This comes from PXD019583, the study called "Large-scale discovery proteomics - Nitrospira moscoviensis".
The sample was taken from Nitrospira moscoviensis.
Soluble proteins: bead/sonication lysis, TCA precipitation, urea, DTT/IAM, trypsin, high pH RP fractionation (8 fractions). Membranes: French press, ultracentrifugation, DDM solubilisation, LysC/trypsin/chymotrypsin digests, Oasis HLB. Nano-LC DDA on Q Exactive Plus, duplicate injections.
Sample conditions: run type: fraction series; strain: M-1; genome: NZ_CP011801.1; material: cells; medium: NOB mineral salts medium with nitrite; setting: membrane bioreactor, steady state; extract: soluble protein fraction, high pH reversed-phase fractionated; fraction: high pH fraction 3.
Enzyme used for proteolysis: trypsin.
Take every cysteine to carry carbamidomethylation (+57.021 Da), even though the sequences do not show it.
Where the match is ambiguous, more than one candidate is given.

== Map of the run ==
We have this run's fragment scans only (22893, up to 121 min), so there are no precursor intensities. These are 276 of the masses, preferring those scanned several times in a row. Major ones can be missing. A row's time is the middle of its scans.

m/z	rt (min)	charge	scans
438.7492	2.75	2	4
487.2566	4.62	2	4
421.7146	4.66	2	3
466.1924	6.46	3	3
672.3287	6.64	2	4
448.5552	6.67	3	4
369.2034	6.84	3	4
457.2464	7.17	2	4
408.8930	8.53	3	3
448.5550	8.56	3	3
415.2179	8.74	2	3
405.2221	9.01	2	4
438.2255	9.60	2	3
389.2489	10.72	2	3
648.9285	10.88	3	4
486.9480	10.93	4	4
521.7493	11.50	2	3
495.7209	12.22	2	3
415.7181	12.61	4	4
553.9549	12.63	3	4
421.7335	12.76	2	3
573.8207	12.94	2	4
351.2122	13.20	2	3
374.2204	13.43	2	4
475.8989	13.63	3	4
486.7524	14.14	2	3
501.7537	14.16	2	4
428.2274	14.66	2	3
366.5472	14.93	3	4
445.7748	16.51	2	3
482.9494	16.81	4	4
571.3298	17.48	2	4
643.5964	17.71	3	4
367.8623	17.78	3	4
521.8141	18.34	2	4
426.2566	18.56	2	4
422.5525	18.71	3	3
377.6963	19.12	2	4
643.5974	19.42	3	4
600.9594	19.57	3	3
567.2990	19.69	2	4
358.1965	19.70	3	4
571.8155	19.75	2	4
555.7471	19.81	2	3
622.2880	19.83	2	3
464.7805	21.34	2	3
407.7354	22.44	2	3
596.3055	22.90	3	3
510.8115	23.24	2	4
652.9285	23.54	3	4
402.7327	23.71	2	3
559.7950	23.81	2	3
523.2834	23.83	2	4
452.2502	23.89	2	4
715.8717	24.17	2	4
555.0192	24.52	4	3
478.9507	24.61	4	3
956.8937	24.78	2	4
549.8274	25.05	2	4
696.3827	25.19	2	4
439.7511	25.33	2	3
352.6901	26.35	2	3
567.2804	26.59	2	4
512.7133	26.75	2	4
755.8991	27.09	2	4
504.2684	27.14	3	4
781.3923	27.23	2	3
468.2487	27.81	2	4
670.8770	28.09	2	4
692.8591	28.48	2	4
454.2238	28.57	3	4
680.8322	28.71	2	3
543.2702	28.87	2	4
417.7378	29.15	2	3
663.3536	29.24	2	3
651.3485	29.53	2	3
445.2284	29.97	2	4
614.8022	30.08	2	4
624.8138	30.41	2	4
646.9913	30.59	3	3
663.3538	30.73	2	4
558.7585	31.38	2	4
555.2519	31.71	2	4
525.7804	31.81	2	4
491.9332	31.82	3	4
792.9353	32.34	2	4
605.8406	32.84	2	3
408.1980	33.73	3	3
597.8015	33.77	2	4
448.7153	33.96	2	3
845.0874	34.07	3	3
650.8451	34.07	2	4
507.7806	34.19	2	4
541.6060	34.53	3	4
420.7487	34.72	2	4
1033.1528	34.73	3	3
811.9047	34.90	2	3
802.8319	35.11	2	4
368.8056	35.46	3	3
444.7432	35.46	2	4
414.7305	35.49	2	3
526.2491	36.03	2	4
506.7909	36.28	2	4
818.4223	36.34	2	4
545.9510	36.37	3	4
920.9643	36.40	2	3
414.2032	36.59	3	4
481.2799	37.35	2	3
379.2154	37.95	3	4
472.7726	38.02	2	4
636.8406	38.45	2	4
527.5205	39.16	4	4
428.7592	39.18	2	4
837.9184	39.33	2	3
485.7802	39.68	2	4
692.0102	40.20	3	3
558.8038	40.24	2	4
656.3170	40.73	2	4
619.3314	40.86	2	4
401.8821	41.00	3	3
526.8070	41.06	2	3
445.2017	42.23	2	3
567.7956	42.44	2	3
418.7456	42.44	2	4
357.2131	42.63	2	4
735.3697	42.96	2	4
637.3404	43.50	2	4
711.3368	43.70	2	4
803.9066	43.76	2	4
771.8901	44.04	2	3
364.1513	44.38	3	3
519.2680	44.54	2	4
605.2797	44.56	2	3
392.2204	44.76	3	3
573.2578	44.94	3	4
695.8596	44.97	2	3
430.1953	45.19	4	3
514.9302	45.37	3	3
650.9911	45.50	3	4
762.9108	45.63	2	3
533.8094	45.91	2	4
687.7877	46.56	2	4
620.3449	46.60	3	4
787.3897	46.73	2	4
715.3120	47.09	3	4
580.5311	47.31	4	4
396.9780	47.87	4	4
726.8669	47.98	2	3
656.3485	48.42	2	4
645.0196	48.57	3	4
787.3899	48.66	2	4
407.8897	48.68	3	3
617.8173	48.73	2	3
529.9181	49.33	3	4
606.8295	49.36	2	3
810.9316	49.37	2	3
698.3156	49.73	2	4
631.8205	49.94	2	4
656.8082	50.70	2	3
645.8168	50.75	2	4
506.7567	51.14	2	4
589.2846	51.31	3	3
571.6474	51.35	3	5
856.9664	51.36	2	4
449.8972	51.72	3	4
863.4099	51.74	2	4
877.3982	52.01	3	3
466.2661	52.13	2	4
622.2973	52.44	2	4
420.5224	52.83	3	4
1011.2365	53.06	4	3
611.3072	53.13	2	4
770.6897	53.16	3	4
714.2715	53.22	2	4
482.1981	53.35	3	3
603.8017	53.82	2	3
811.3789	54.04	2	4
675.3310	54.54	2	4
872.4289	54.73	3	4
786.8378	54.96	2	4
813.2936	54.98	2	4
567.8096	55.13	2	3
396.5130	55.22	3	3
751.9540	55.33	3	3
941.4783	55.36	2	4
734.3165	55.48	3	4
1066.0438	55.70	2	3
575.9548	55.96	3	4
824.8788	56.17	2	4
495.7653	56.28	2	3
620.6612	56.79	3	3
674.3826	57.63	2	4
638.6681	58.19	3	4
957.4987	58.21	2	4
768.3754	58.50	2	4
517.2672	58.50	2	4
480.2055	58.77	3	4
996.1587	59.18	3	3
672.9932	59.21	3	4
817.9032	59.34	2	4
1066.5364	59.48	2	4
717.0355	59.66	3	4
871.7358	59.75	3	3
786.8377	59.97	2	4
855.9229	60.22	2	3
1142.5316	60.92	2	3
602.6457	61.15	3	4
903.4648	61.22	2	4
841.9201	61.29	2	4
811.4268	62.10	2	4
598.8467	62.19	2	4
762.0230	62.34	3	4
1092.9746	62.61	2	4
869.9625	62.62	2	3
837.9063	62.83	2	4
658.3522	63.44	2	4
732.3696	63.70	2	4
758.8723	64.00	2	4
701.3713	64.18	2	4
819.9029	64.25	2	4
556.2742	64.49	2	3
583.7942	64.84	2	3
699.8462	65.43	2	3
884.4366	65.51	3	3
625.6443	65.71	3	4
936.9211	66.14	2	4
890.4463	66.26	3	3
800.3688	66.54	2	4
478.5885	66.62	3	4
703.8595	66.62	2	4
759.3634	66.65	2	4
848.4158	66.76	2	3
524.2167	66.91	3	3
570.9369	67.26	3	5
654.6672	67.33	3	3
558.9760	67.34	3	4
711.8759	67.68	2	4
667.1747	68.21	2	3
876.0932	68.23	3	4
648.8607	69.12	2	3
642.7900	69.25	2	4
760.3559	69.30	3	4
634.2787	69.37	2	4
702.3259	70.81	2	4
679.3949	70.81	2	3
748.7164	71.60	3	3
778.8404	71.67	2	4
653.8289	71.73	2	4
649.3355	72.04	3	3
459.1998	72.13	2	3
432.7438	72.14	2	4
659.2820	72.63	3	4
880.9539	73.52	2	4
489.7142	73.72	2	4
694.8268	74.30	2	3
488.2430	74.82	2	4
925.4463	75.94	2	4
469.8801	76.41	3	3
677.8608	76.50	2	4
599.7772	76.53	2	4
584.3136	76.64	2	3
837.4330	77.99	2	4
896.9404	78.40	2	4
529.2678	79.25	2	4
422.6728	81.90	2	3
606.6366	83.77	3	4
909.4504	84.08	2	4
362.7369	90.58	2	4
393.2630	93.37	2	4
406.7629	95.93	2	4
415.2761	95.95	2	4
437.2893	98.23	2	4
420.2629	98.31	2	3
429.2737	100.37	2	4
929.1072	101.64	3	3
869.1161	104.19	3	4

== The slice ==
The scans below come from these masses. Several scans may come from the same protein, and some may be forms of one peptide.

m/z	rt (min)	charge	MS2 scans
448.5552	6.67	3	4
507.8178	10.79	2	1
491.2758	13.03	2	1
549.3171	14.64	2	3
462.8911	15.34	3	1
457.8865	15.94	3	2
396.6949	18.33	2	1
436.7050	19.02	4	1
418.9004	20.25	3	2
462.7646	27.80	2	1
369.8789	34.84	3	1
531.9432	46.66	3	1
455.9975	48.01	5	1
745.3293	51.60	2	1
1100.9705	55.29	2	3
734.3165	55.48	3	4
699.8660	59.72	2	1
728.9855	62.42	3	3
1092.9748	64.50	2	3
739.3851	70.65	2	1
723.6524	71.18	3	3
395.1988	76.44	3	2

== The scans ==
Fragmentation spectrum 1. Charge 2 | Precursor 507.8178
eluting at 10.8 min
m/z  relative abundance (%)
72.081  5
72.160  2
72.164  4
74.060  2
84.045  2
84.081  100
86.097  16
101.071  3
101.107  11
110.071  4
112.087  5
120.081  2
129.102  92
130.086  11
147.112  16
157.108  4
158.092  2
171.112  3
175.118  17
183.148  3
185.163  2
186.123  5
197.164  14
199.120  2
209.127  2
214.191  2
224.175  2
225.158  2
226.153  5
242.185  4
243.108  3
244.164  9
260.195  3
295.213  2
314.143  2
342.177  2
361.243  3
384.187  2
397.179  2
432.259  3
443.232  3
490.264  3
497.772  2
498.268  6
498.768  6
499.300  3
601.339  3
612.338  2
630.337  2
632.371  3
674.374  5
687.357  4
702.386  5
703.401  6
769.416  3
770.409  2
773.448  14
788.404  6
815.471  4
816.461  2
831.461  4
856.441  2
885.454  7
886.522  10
Peak annotations: 147.112 [y1]; 260.195 [y2]; 361.243 [y3]; 674.374 [y6]; 773.448 [y7]; 242.185 [b2]; 129.102 [y1-H2O]; 130.086 [y1-NH3]; 224.175 [b2-H2O]; 225.158 [b2-NH3]; 101.107 [a1]; 214.191 [a2]; 499.300 [precursor-NH3++]; 314.143 [int NQA]; 342.177 [int VNQ]; 72.081 [imm. V]; 74.060 [imm. T]; 84.045 [imm. Q-NH3]; 84.081 [imm. K-NH3]; 86.097 [imm. L/I]; 101.071 [imm. Q]
Candidate: KIVNQATLK
Assignment confidence: 0.99
Probable co-eluting peptide: KPTGPMAGVR, charge 2, m/z 507.28; its peaks: 175.118 [y1]; 226.153 [b2]; 630.337 [y6]; 687.357 [y7]; 788.404 [y8]; 885.454 [y9]

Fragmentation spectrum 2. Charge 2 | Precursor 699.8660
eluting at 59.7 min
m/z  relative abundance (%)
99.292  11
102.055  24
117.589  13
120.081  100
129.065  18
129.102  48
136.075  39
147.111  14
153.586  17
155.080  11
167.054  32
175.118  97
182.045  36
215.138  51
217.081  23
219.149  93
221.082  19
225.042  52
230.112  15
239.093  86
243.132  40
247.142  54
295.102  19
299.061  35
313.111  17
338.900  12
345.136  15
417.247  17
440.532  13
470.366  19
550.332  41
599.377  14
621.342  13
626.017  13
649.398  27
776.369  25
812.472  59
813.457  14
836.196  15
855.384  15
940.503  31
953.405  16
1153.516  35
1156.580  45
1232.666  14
Peak annotations: 175.118 [y1]; 550.332 [y4]; 649.398 [y5]; 243.132 [b2]; 215.138 [a2]; 345.136 [int DTQ]; 102.055 [imm. E]; 136.075 [imm. Y]
Candidate: LEDTQYVYVIR
Assignment confidence: 0.99

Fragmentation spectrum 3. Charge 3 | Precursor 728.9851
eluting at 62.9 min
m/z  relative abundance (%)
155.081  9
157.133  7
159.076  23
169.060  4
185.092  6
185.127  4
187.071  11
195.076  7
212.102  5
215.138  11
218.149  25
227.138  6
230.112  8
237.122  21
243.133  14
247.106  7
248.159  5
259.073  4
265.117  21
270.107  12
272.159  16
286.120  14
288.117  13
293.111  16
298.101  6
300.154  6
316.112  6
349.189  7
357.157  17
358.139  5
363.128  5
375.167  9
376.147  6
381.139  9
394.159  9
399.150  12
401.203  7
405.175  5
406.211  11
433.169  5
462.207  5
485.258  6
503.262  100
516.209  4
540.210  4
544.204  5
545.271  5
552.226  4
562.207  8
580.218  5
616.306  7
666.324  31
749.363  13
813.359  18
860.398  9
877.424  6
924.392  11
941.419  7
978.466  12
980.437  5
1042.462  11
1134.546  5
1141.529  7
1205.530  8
Peak annotations: 218.149 [y2]; 349.189 [y3]; 406.211 [y4]; 503.262 [y5]; 666.324 [y6]; 813.359 [y7]; 941.419 [y8]; 1042.462 [y9]; 1205.530 [y10]; 159.076 [b2]; 272.159 [b3]; 401.203 [b4]; 749.363 [y7-CH4SO]; 877.424 [y8-CH4SO]; 924.392 [y8-NH3]; 978.466 [y9-CH4SO]; 1141.529 [y10-CH4SO]; 155.081 [int PG]; 157.133 [int AI-CO]; 169.060 [int EG-H2O]; 185.127 [int AI]; 187.071 [int EG]; 212.102 [int TQ-H2O]; 215.138 [int IE-CO]; 230.112 [int TQ]; 237.122 [int TY-CO]; 243.133 [int IE]; 247.106 [int TY-H2O]; 265.117 [int TY]; 270.107 [int GET-H2O]; 286.120 [int PGM]; 288.117 [int GET]; 293.111 [int YE]; 298.101 [int EGE-H2O]; 300.154 [int IEG]; 316.112 [int EGE]; 357.157 [int PGMA]; 376.147 [int ETY-H2O]; 394.159 [int ETY]; 540.210 [int YTQM[Oxidation]]
Candidate: SAIEGETYEYTQM[Oxidation]YPGMAK
Assignment confidence: 0.99

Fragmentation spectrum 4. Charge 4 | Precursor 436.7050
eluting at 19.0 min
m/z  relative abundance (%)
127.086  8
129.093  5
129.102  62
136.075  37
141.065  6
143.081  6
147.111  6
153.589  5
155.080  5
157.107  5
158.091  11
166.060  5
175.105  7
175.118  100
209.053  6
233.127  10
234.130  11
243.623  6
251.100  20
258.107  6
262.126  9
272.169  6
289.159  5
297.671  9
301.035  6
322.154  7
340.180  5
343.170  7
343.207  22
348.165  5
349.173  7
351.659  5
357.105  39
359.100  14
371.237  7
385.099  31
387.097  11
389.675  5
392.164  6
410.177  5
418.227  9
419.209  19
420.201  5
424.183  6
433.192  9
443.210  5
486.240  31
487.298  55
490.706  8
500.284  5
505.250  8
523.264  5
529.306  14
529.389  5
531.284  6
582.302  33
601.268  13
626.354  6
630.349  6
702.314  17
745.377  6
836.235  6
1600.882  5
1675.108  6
Peak annotations: 175.118 [y1]; 486.240 [y4]; 243.623 [y4++]; 601.268 [y5]; 702.314 [y6]; 351.659 [y6++]; 433.192 [y7++]; 490.706 [y8++]; 523.264 [b5]; 157.107 [y1-H2O]; 158.091 [y1-NH3]; 424.183 [y7-H2O++]; 348.165 [b3-NH3]; 505.250 [b5-H2O]; 258.107 [int AAD]; 410.177 [int NHGT]; 136.075 [imm. Y]
Candidate: LNHGTVAADYTDHSSR
Assignment confidence: 0.90

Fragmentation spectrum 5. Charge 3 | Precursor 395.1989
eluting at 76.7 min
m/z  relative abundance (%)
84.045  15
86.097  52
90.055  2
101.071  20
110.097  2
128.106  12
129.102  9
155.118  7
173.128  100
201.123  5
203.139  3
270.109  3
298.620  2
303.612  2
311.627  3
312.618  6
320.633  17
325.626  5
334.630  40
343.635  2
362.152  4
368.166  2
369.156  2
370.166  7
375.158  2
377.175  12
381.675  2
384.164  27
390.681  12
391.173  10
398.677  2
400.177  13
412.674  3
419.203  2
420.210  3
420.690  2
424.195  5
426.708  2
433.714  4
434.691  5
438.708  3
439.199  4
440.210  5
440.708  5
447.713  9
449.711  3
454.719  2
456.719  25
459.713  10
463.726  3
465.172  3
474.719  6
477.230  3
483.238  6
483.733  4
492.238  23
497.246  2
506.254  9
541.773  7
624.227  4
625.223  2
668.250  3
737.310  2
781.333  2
Peak annotations: no assignments
Candidate: no confident match

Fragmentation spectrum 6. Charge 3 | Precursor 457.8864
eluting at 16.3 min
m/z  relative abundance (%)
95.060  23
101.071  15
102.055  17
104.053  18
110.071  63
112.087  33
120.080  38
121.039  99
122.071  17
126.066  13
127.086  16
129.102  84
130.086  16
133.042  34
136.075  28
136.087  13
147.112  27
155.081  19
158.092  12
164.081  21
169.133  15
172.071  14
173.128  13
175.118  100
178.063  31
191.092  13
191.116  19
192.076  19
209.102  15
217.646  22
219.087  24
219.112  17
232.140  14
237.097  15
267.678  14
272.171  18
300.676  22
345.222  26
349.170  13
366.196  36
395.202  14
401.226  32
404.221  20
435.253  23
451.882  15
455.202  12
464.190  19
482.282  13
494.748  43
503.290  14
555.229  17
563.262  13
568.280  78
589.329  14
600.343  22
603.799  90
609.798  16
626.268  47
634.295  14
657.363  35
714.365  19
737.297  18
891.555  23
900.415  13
Peak annotations: 175.118 [y1]; 366.196 [y6++]; 494.748 [y9++]; 568.280 [y10++]; 603.799 [y11++]; 237.097 [b2]; 455.202 [b4]; 158.092 [y1-NH3]; 714.365 [y6-NH3]; 900.415 [y8-NH3]; 219.087 [b2-H2O]; 209.102 [a2]; 451.882 [precursor-H2O+++]; 101.071 [imm. Q]; 102.055 [imm. E]; 110.071 [imm. H]; 112.087 [imm. R-NH3]; 120.080 [imm. F]
Candidate: [Formyl]-HAFAGESQANRR
Assignment confidence: 0.85

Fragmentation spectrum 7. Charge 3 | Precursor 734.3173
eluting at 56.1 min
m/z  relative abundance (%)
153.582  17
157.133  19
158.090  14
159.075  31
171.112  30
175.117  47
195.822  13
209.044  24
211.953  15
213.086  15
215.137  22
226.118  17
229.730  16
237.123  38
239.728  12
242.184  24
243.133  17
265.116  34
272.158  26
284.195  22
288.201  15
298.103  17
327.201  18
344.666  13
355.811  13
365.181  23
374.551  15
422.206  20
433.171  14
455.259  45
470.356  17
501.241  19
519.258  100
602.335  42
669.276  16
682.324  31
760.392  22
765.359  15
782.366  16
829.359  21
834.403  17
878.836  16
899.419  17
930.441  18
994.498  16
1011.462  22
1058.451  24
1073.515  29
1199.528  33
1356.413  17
Against scan 3, the neutral mass is about 16.00 Da heavier. The peaks in common include that scan's b2 and b3. Shifted by that mass: scan 3's y3 to 365.181, y4 to 422.206, y5 to 519.258, y6 to 682.324, y7 to 829.359.
Peak annotations: 365.181 [y3]; 422.206 [y4]; 519.258 [y5]; 682.324 [y6]; 829.359 [y7]; 1058.451 [y9]; 159.075 [b2]; 272.158 [b3]; 455.259 [y5-CH4SO]; 765.359 [y7-CH4SO]
Candidate: SAIEGETYEYTQM[Oxidation]YPGM[Oxidation]AK
Assignment confidence: 0.90

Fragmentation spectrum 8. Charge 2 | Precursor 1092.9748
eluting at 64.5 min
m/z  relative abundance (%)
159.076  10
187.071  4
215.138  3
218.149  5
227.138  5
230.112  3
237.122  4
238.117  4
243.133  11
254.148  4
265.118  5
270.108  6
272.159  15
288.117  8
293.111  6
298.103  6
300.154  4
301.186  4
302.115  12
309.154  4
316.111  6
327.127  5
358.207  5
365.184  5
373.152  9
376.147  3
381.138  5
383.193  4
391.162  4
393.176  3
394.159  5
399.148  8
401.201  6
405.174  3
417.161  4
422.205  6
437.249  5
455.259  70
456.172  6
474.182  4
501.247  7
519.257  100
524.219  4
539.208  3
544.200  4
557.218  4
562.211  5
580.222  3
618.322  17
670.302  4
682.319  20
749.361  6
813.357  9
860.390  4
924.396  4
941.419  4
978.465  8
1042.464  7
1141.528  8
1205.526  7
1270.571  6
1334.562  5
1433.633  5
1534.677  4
Same neutral mass as scan 3, at another charge, but 2 min later. A modification may sit on another residue here, which would move the fragments between the two sites. Shared peaks include that scan's b2, b3, b4, y2, y7, y8, y9 and y10.
Peak annotations: 218.149 [y2]; 365.184 [y3]; 422.205 [y4]; 519.257 [y5]; 682.319 [y6]; 813.357 [y7]; 941.419 [y8]; 1042.464 [y9]; 1205.526 [y10]; 1334.562 [y11]; 159.076 [b2]; 272.159 [b3]; 401.201 [b4]; 301.186 [y3-CH4SO]; 358.207 [y4-CH4SO]; 405.174 [y4-NH3]; 455.259 [y5-CH4SO]; 618.322 [y6-CH4SO]; 749.361 [y7-CH4SO]; 924.396 [y8-NH3]; 978.465 [y9-CH4SO]; 1141.528 [y10-CH4SO]; 1270.571 [y11-CH4SO]; 1433.633 [y12-CH4SO]; 1534.677 [y13-CH4SO]; 254.148 [b3-H2O]; 383.193 [b4-H2O]; 670.302 [b7-H2O]; 187.071 [int EG]; 215.138 [int IE-CO]; 230.112 [int TQ]; 237.122 [int TY-CO]; 243.133 [int IE]; 265.118 [int TY]; 270.108 [int GET-H2O]; 288.117 [int GET]; 293.111 [int YE]; 298.103 [int EGE-H2O]; 300.154 [int IEG]; 302.115 [int PGM[Oxidation]]; 316.111 [int EGE]; 373.152 [int PGM[Oxidation]A]; 376.147 [int ETY-H2O]; 393.176 [int YTQ]; 394.159 [int ETY]; 417.161 [int EGET]; 456.172 [int YEY]; 557.218 [int TYEY]
Candidate: SAIEGETYEYTQMYPGM[Oxidation]AK
Assignment confidence: 0.99

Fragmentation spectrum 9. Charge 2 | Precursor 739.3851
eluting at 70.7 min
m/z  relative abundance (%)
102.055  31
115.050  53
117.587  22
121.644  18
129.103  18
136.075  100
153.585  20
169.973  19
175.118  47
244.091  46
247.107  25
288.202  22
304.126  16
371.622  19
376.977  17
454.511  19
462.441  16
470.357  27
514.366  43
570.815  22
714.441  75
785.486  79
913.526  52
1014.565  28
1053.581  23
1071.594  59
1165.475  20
Peak annotations: 175.118 [y1]; 288.202 [y2]; 514.366 [y4]; 714.441 [y6]; 785.486 [y7]; 1071.594 [y10]; 115.050 [b2]; 244.091 [b3]; 102.055 [imm. E]; 136.075 [imm. Y]
Candidate: GGEYGTQAAELLLR
Assignment confidence: 0.99

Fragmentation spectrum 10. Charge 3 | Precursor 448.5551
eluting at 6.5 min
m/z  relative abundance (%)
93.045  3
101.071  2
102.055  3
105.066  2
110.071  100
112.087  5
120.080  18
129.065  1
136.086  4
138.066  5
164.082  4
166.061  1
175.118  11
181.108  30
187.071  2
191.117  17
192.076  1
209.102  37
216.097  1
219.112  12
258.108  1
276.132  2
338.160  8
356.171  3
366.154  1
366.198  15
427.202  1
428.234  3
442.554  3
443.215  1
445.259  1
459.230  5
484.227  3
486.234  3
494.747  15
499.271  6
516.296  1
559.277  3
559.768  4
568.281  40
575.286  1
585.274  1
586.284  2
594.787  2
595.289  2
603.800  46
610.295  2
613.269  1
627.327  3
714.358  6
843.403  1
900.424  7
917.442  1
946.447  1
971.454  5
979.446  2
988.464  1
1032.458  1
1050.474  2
Relative to scan 6, the neutral mass is about 27.99 Da lighter. Shared peaks include scan 6's y1, y6++, y9++, y10++ and y11++. Moved by the same mass: scan 6's b2 to 209.102, b4 to 427.202.
Peak annotations: 175.118 [y1]; 445.259 [y3]; 516.296 [y4]; 366.198 [y6++]; 917.442 [y8]; 459.230 [y8++]; 494.747 [y9++]; 568.281 [y10++]; 603.800 [y11++]; 209.102 [b2]; 356.171 [b3]; 427.202 [b4]; 484.227 [b5]; 613.269 [b6]; 585.274 [b11++]; 428.234 [y3-NH3]; 499.271 [y4-NH3]; 627.327 [y5-NH3]; 714.358 [y6-NH3]; 843.403 [y7-NH3]; 900.424 [y8-NH3]; 971.454 [y9-NH3]; 486.234 [y9-NH3++]; 559.277 [y10-H2O++]; 559.768 [y10-NH3++]; 594.787 [y11-H2O++]; 595.289 [y11-NH3++]; 338.160 [b3-H2O]; 181.108 [a2]; 442.554 [precursor-H2O+++]; 129.065 [int AG]; 187.071 [int GE]; 191.117 [int AF-CO]; 216.097 [int SQ]; 219.112 [int AF]; 258.108 [int AGE]; 276.132 [int FAG]; 101.071 [imm. Q]; 102.055 [imm. E]; 110.071 [imm. H]; 112.087 [imm. R-NH3]; 120.080 [imm. F]
Candidate: HAFAGESQANRR
Assignment confidence: 0.99

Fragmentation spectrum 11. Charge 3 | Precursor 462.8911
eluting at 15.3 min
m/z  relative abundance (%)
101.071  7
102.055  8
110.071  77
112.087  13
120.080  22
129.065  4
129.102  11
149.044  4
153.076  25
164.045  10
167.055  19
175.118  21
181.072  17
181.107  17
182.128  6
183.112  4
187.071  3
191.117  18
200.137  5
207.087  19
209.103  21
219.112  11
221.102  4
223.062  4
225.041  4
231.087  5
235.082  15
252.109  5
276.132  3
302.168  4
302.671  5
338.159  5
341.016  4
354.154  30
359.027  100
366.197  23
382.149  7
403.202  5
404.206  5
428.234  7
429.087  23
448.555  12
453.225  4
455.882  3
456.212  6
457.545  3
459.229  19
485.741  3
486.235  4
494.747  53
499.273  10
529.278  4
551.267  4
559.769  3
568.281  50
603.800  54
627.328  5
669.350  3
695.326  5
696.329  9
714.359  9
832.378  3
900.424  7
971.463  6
Relative to scan 10, this peptide measures about 43.01 Da heavier. The peaks in common include scan 10's y1, y6++, y8++, y9++, y10++ and y11++. Moved by the same mass: scan 10's b2 to 252.109.
Peak annotations: 175.118 [y1]; 366.197 [y6++]; 459.229 [y8++]; 494.747 [y9++]; 568.281 [y10++]; 603.800 [y11++]; 181.072 [b1]; 252.109 [b2]; 428.234 [y3-NH3]; 499.273 [y4-NH3]; 627.328 [y5-NH3]; 714.359 [y6-NH3]; 900.424 [y8-NH3]; 971.463 [y9-NH3]; 485.741 [y9-H2O++]; 486.235 [y9-NH3++]; 559.769 [y10-NH3++]; 153.076 [a1]; 129.065 [int AG]; 187.071 [int GE]; 191.117 [int AF-CO]; 219.112 [int AF]; 276.132 [int FAG]; 101.071 [imm. Q]; 102.055 [imm. E]; 110.071 [imm. H]; 112.087 [imm. R-NH3]; 120.080 [imm. F]
Candidate: [Carbamyl]-HAFAGESQANRR
Assignment confidence: 0.85

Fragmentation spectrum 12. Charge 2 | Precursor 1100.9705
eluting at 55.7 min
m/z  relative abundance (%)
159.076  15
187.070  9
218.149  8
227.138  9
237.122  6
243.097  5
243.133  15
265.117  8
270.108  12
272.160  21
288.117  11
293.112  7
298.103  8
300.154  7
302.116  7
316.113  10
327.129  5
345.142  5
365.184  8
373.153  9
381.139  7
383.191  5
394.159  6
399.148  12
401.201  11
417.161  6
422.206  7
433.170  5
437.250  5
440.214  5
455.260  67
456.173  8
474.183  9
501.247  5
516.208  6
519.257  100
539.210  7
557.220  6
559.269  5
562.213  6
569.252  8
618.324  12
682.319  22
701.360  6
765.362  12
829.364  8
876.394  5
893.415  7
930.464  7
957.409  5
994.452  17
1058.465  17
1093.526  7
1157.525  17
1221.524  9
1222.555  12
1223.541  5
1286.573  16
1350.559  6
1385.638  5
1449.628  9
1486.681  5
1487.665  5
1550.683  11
The same neutral mass as scan 7, in a different charge state and at about the same time. Shared peaks include scan 7's b2, b3, y3, y4, y5, y6 and y9.
Peak annotations: 218.149 [y2]; 365.184 [y3]; 422.206 [y4]; 519.257 [y5]; 682.319 [y6]; 957.409 [y8]; 1058.465 [y9]; 1221.524 [y10]; 1350.559 [y11]; 159.076 [b2]; 272.160 [b3]; 401.201 [b4]; 455.260 [y5-CH4SO]; 618.324 [y6-CH4SO]; 765.362 [y7-CH4SO]; 893.415 [y8-CH4SO]; 1157.525 [y10-CH4SO]; 1286.573 [y11-CH4SO]; 1449.628 [y12-CH4SO]; 1550.683 [y13-CH4SO]; 383.191 [b4-H2O]; 440.214 [b5-H2O]; 569.252 [b6-H2O]; 270.108 [int GET-H2O]; 288.117 [int GET]; 298.103 [int EGE-H2O]; 300.154 [int IEG]; 302.116 [int PGM[Oxidation]]; 316.113 [int EGE]; 373.153 [int PGM[Oxidation]A]; 394.159 [int ETY]; 417.161 [int EGET]; 456.173 [int YEY]; 557.220 [int TYEY]
Candidate: SAIEGETYEYTQM[Oxidation]YPGM[Oxidation]AK
Assignment confidence: 0.99

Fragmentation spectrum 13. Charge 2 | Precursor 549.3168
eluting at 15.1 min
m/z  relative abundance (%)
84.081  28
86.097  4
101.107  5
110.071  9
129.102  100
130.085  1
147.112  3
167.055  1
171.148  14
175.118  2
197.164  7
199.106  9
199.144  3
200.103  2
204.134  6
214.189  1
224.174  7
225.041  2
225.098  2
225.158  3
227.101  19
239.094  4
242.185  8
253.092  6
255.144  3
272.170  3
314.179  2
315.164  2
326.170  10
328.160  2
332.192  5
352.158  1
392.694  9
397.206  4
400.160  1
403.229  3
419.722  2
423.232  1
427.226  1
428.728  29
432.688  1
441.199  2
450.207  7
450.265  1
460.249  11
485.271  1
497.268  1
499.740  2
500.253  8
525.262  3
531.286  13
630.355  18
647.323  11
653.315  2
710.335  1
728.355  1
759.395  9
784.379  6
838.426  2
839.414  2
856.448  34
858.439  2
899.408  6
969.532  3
Peak annotations: 147.112 [y1]; 204.134 [y2]; 332.192 [y3]; 403.229 [y4]; 460.249 [y5]; 531.286 [y6]; 630.355 [y7]; 759.395 [y8]; 856.448 [y9]; 428.728 [y9++]; 969.532 [y10]; 485.271 [y10++]; 242.185 [b2]; 129.102 [y1-H2O]; 130.085 [y1-NH3]; 314.179 [y3-H2O]; 315.164 [y3-NH3]; 839.414 [y9-NH3]; 419.722 [y9-H2O++]; 224.174 [b2-H2O]; 225.158 [b2-NH3]; 450.265 [b4-H2O]; 101.107 [a1]; 214.189 [a2]; 200.103 [int AGA]; 326.170 [int PEV]; 328.160 [int AGAQ]; 397.206 [int PEVA]; 525.262 [int PEVAGA]; 84.081 [imm. K-NH3]; 86.097 [imm. L/I]
Candidate: KLPEVAGAQGK
Assignment confidence: 0.90

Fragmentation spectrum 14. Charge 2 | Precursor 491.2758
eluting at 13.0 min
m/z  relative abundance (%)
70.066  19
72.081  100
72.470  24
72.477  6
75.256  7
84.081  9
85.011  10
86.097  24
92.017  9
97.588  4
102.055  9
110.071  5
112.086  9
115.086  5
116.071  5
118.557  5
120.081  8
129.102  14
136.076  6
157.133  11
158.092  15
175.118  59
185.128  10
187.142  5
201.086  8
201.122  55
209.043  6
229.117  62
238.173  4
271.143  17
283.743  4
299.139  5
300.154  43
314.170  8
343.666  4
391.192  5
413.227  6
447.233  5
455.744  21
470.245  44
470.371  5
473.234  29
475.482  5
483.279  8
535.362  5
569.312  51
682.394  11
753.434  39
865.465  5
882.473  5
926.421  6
Peak annotations: 175.118 [y1]; 413.227 [y3]; 470.245 [y4]; 569.312 [y5]; 682.394 [y6]; 753.434 [y7]; 882.473 [y8]; 229.117 [b2]; 300.154 [b3]; 158.092 [y1-NH3]; 201.122 [a2]; 157.133 [int AL-CO]; 185.128 [int AL]; 201.086 [int EA]; 314.170 [int EAL]; 72.081 [imm. V]; 86.097 [imm. L/I]; 102.055 [imm. E]; 110.071 [imm. H]; 112.086 [imm. R-NH3]
Candidate: VEALVGTHR
Assignment confidence: 0.99

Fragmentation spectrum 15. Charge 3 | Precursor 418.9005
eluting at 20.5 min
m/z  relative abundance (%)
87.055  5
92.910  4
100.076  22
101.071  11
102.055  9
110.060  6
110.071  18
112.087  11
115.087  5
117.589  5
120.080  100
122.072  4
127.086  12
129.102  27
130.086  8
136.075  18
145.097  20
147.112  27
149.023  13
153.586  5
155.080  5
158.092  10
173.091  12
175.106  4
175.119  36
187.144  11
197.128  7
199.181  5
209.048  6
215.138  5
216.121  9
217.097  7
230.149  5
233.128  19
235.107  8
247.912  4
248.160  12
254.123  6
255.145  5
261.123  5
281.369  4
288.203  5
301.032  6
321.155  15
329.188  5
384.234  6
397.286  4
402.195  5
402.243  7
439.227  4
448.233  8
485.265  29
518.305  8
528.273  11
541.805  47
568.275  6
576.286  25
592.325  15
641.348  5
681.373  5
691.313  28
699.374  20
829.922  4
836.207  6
Peak annotations: 175.119 [y1]; 402.243 [y3]; 699.374 [y6]; 485.265 [y8++]; 541.805 [y9++]; 592.325 [y10++]; 173.091 [b2]; 158.092 [y1-NH3]; 384.234 [y3-H2O]; 681.373 [y6-H2O]; 155.080 [b2-H2O]; 145.097 [a2]; 87.055 [imm. N]; 102.055 [imm. E]; 112.087 [imm. R-NH3]
Candidate: ATLNRPAEINR
Assignment confidence: 0.99

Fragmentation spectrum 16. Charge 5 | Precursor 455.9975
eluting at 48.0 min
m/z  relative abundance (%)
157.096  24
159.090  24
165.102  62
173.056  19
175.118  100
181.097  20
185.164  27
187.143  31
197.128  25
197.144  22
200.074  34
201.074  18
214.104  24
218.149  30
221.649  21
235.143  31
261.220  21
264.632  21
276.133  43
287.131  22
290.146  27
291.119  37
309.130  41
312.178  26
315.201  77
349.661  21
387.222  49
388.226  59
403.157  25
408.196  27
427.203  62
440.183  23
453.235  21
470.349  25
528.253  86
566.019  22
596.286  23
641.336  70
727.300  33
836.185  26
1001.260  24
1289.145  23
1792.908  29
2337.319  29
Peak annotations: no assignments
Candidate: none found

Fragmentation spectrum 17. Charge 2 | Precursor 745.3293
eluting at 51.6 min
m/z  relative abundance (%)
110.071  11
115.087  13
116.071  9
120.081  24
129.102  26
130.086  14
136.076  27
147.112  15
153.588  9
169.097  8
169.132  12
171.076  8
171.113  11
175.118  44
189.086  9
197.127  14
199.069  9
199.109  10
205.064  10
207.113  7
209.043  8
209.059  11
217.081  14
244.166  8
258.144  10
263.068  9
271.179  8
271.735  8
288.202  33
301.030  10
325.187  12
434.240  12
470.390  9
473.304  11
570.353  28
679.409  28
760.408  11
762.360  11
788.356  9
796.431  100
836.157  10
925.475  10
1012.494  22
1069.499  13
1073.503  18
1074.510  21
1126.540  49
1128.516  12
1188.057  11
Peak annotations: 175.118 [y1]; 288.202 [y2]; 796.431 [y6]; 925.475 [y7]; 1012.494 [y8]; 1126.540 [y10]; 217.081 [b2]; 271.179 [y2-NH3]; 199.069 [b2-H2O]; 189.086 [a2]; 171.113 [int PT-CO]; 199.109 [int PT]; 205.064 [int M[Oxidation]G]; 263.068 [int DM[Oxidation]]; 120.081 [imm. F]; 136.076 [imm. Y]
Candidate: TDM[Oxidation]GGSEPTYFLR
Assignment confidence: 0.99

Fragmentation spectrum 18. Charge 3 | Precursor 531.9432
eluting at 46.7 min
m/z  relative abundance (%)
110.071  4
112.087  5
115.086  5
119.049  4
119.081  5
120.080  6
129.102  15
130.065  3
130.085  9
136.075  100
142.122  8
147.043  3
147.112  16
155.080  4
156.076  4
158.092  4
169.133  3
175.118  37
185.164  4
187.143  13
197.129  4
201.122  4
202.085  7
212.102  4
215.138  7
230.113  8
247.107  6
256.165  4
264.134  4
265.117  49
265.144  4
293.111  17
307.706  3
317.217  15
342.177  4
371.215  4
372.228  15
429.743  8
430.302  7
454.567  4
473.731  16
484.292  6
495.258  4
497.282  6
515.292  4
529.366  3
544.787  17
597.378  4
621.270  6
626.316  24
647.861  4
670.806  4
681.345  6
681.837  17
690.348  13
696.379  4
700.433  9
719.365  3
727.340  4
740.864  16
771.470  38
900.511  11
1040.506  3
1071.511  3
Peak annotations: 175.118 [y1]; 307.706 [y5++]; 372.228 [y6++]; 429.743 [y7++]; 544.787 [y9++]; 626.316 [y10++]; 690.348 [y11++]; 740.864 [y12++]; 215.138 [b2]; 158.092 [y1-NH3]; 371.215 [y3-NH3]; 484.292 [y4-NH3]; 597.378 [y5-NH3]; 681.345 [y11-H2O++]; 681.837 [y11-NH3++]; 197.129 [b2-H2O]; 187.143 [a2]; 212.102 [int TQ-H2O]; 230.113 [int TQ]; 247.107 [int YT-H2O]; 265.117 [int YT]; 112.087 [imm. R-NH3]; 136.075 [imm. Y]
Candidate: ITQYTEDELLGRR
Assignment confidence: 0.99

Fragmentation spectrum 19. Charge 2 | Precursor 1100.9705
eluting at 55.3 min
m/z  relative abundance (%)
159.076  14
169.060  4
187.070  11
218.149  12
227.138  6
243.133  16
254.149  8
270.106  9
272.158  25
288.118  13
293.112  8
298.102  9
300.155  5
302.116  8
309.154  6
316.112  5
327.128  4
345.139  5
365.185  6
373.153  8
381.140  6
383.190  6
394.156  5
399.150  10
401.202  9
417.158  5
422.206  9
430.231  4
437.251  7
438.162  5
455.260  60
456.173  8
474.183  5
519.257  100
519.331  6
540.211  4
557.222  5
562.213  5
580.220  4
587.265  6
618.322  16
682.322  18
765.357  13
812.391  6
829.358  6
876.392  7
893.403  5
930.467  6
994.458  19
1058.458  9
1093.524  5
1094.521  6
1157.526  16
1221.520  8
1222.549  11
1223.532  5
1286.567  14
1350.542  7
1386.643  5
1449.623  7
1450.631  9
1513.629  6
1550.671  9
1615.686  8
Same precursor as scan 12 and at about the same time. The peaks in common include that scan's b4, y2, y3, y4, y5, y6, y9 and y10.
Peak annotations: 218.149 [y2]; 365.185 [y3]; 422.206 [y4]; 519.257 [y5]; 682.322 [y6]; 829.358 [y7]; 1058.458 [y9]; 1221.520 [y10]; 1513.629 [y12]; 159.076 [b2]; 272.158 [b3]; 401.202 [b4]; 587.265 [b6]; 455.260 [y5-CH4SO]; 618.322 [y6-CH4SO]; 765.357 [y7-CH4SO]; 994.458 [y9-CH4SO]; 1157.526 [y10-CH4SO]; 1286.567 [y11-CH4SO]; 1449.623 [y12-CH4SO]; 1550.671 [y13-CH4SO]; 254.149 [b3-H2O]; 383.190 [b4-H2O]; 270.106 [int GET-H2O]; 288.118 [int GET]; 298.102 [int EGE-H2O]; 300.155 [int IEG]; 302.116 [int PGM[Oxidation]]; 316.112 [int EGE]; 373.153 [int PGM[Oxidation]A]; 394.156 [int ETY]; 417.158 [int EGET]; 438.162 [int YEY-H2O]; 456.173 [int YEY]; 540.211 [int YTQM[Oxidation]]; 557.222 [int TYEY]; 1450.631 [y12-CH4SO M+1]
Candidate: SAIEGETYEYTQM[Oxidation]YPGM[Oxidation]AK
Assignment confidence: 0.99

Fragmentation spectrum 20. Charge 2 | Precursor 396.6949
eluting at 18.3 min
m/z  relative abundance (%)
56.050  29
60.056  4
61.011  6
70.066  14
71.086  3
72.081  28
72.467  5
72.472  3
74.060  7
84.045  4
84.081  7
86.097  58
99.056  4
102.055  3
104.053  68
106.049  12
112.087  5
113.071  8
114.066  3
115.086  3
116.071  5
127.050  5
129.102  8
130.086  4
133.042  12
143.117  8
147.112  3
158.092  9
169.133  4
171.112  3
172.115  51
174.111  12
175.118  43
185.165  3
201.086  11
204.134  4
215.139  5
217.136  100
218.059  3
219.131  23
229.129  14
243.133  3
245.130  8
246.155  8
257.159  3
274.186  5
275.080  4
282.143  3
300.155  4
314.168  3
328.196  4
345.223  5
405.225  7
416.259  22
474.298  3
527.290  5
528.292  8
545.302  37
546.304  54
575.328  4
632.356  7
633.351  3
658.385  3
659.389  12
Peak annotations: 175.118 [y1]; 274.186 [y2]; 405.225 [y3]; 575.328 [y5]; 632.356 [y6]; 218.059 [b2]; 275.080 [b3]; 158.092 [y1-NH3]; 257.159 [y2-NH3]; 133.042 [a1]; 72.081 [imm. V]; 86.097 [imm. L/I]; 104.053 [imm. M]; 112.087 [imm. R-NH3]
Candidate: CGGLMVR
Assignment confidence: 0.99
Probable co-eluting peptide: MIEAVAR, charge 2, m/z 395.22; its peaks: 245.130 [b2]; 246.155 [y2]; 345.223 [y3]; 416.259 [y4]; 545.302 [y5]; 658.385 [y6]

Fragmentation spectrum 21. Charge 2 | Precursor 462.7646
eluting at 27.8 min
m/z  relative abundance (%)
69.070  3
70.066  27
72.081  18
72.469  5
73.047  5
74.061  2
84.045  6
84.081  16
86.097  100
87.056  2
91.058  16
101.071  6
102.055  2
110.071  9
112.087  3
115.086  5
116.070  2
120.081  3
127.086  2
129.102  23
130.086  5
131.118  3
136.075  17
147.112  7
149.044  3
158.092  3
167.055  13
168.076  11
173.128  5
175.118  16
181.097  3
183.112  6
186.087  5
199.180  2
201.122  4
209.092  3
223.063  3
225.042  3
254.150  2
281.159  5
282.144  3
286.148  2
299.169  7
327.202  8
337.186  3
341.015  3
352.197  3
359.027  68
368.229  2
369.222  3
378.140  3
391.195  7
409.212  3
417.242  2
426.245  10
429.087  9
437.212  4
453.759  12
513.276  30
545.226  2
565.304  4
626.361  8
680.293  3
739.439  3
Peak annotations: 175.118 [y1]; 369.222 [y3]; 426.245 [y4]; 513.276 [y5]; 626.361 [y6]; 739.439 [y7]; 186.087 [b2]; 299.169 [b3]; 352.197 [y3-NH3]; 168.076 [b2-H2O]; 281.159 [b3-H2O]; 282.144 [b3-NH3]; 101.071 [a1]; 158.092 [a2]; 453.759 [precursor-H2O++]; 173.128 [int IS-CO]; 183.112 [int IS-H2O]; 201.122 [int IS]; 70.066 [imm. P]; 84.045 [imm. Q-NH3]; 86.097 [imm. L/I]; 112.087 [imm. R-NH3]
Candidate: QGLISGPPR
Assignment confidence: 0.99

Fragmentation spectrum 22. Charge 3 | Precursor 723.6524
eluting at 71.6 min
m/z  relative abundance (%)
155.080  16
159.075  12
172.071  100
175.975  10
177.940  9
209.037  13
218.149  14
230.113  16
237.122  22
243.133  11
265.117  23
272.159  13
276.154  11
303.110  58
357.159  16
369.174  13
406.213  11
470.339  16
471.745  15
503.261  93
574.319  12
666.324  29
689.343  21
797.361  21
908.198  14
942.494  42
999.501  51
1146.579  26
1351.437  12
Compared with scan 3, the neutral mass is about 16.00 Da lighter. Recurring here: that scan's b2, b3, y2, y4, y5 and y6. Shifted by that mass: that scan's y7 to 797.361.
Peak annotations: 218.149 [y2]; 406.213 [y4]; 503.261 [y5]; 666.324 [y6]; 797.361 [y7]; 159.075 [b2]; 272.159 [b3]; 357.159 [int PGMA]
Candidate: SAIEGETYEYTQMYPGMAK
Assignment confidence: 0.90

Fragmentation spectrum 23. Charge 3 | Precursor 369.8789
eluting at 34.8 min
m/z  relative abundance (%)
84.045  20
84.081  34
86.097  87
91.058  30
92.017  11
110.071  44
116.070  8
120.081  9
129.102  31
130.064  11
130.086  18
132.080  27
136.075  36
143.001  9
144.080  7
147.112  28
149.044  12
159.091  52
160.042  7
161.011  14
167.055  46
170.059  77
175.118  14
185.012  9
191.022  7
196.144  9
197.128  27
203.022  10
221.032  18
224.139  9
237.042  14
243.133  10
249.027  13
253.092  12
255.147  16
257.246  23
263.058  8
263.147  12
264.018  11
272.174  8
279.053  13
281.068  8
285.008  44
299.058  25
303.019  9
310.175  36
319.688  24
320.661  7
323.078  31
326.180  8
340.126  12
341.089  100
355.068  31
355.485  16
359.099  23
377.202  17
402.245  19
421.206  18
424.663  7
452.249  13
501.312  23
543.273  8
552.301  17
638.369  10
Peak annotations: 402.245 [y3]; 501.312 [y4]; 638.369 [y5]; 319.688 [y5++]; 377.202 [y6++]; 224.139 [b2-H2O]; 452.249 [b4-H2O]; 84.045 [imm. Q-NH3]; 86.097 [imm. L/I]; 110.071 [imm. H]
Candidate: QLIDHVNRL
Assignment confidence: 0.99

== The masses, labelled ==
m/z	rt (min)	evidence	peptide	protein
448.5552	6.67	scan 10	HAFAGESQANRR	rbr
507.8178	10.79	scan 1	KIVNQATLK	gamma-glutamyl-gamma-aminobutyrate hydrolase (A0A0K2G6R9)
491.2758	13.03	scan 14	VEALVGTHR	Putative Acriflavine resistance protein acrA (A0A0K2G7T2)
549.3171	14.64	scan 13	KLPEVAGAQGK	Uncharacterized protein (A0A0K2GIZ3)
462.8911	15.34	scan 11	[Carbamyl]-HAFAGESQANRR	rbr
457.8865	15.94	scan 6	[Formyl]-HAFAGESQANRR	rbr
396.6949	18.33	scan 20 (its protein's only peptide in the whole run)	CGGLMVR	Uncharacterized protein (A0A0K2G6H1) (rests on one peptide)
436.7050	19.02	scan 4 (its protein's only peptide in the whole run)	LNHGTVAADYTDHSSR	nuoM (rests on one peptide)
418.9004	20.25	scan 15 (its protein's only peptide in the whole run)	ATLNRPAEINR	devS (rests on one peptide)
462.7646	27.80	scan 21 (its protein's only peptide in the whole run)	QGLISGPPR	HTH merR-type domain-containing protein (A0A0K2G9X5) (rests on one peptide)
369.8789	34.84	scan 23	QLIDHVNRL	AMP nucleosidase (A0A0K2GIH1)
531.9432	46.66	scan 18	ITQYTEDELLGRR	Nitrogen regulation protein B (A0A0K2GHC1)
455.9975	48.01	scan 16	not assigned	-
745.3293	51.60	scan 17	TDM[Oxidation]GGSEPTYFLR	gamma-glutamyl-gamma-aminobutyrate hydrolase (A0A0K2G6R9)
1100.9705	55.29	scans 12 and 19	SAIEGETYEYTQM[Oxidation]YPGM[Oxidation]AK	rbr
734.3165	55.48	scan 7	SAIEGETYEYTQM[Oxidation]YPGM[Oxidation]AK	rbr
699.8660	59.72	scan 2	LEDTQYVYVIR	Putative Acriflavine resistance protein acrA (A0A0K2G7T2)
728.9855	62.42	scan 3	SAIEGETYEYTQM[Oxidation]YPGMAK	rbr
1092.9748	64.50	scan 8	SAIEGETYEYTQMYPGM[Oxidation]AK	rbr
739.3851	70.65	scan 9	GGEYGTQAAELLLR	Putative Type IV pilus biogenesis/stability protein PilW (A0A0K2GGJ3)
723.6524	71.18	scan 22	SAIEGETYEYTQMYPGMAK	rbr
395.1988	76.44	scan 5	not assigned	-

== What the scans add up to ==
- Scans 1 and 17: 2 peptides of gamma-glutamyl-gamma-aminobutyrate hydrolase (NITMOv2_0185, A0A0K2G6R9). These scans cover residues 17-29 and 167-175 of its 246 residues.
- Scans 2 and 14: 2 peptides of Putative Acriflavine resistance protein acrA (NITMOv2_0595, A0A0K2G7T2). These scans cover residues 307-315 and 328-338 of its 395 residues.
- Scans 3, 6, 7, 8, 10, 11, 12, 19 and 22: 2 peptides of Rubrerythrin (rbr, A0A0K2GJA4). These scans cover residues 16-27 and 86-104 of its 141 residues.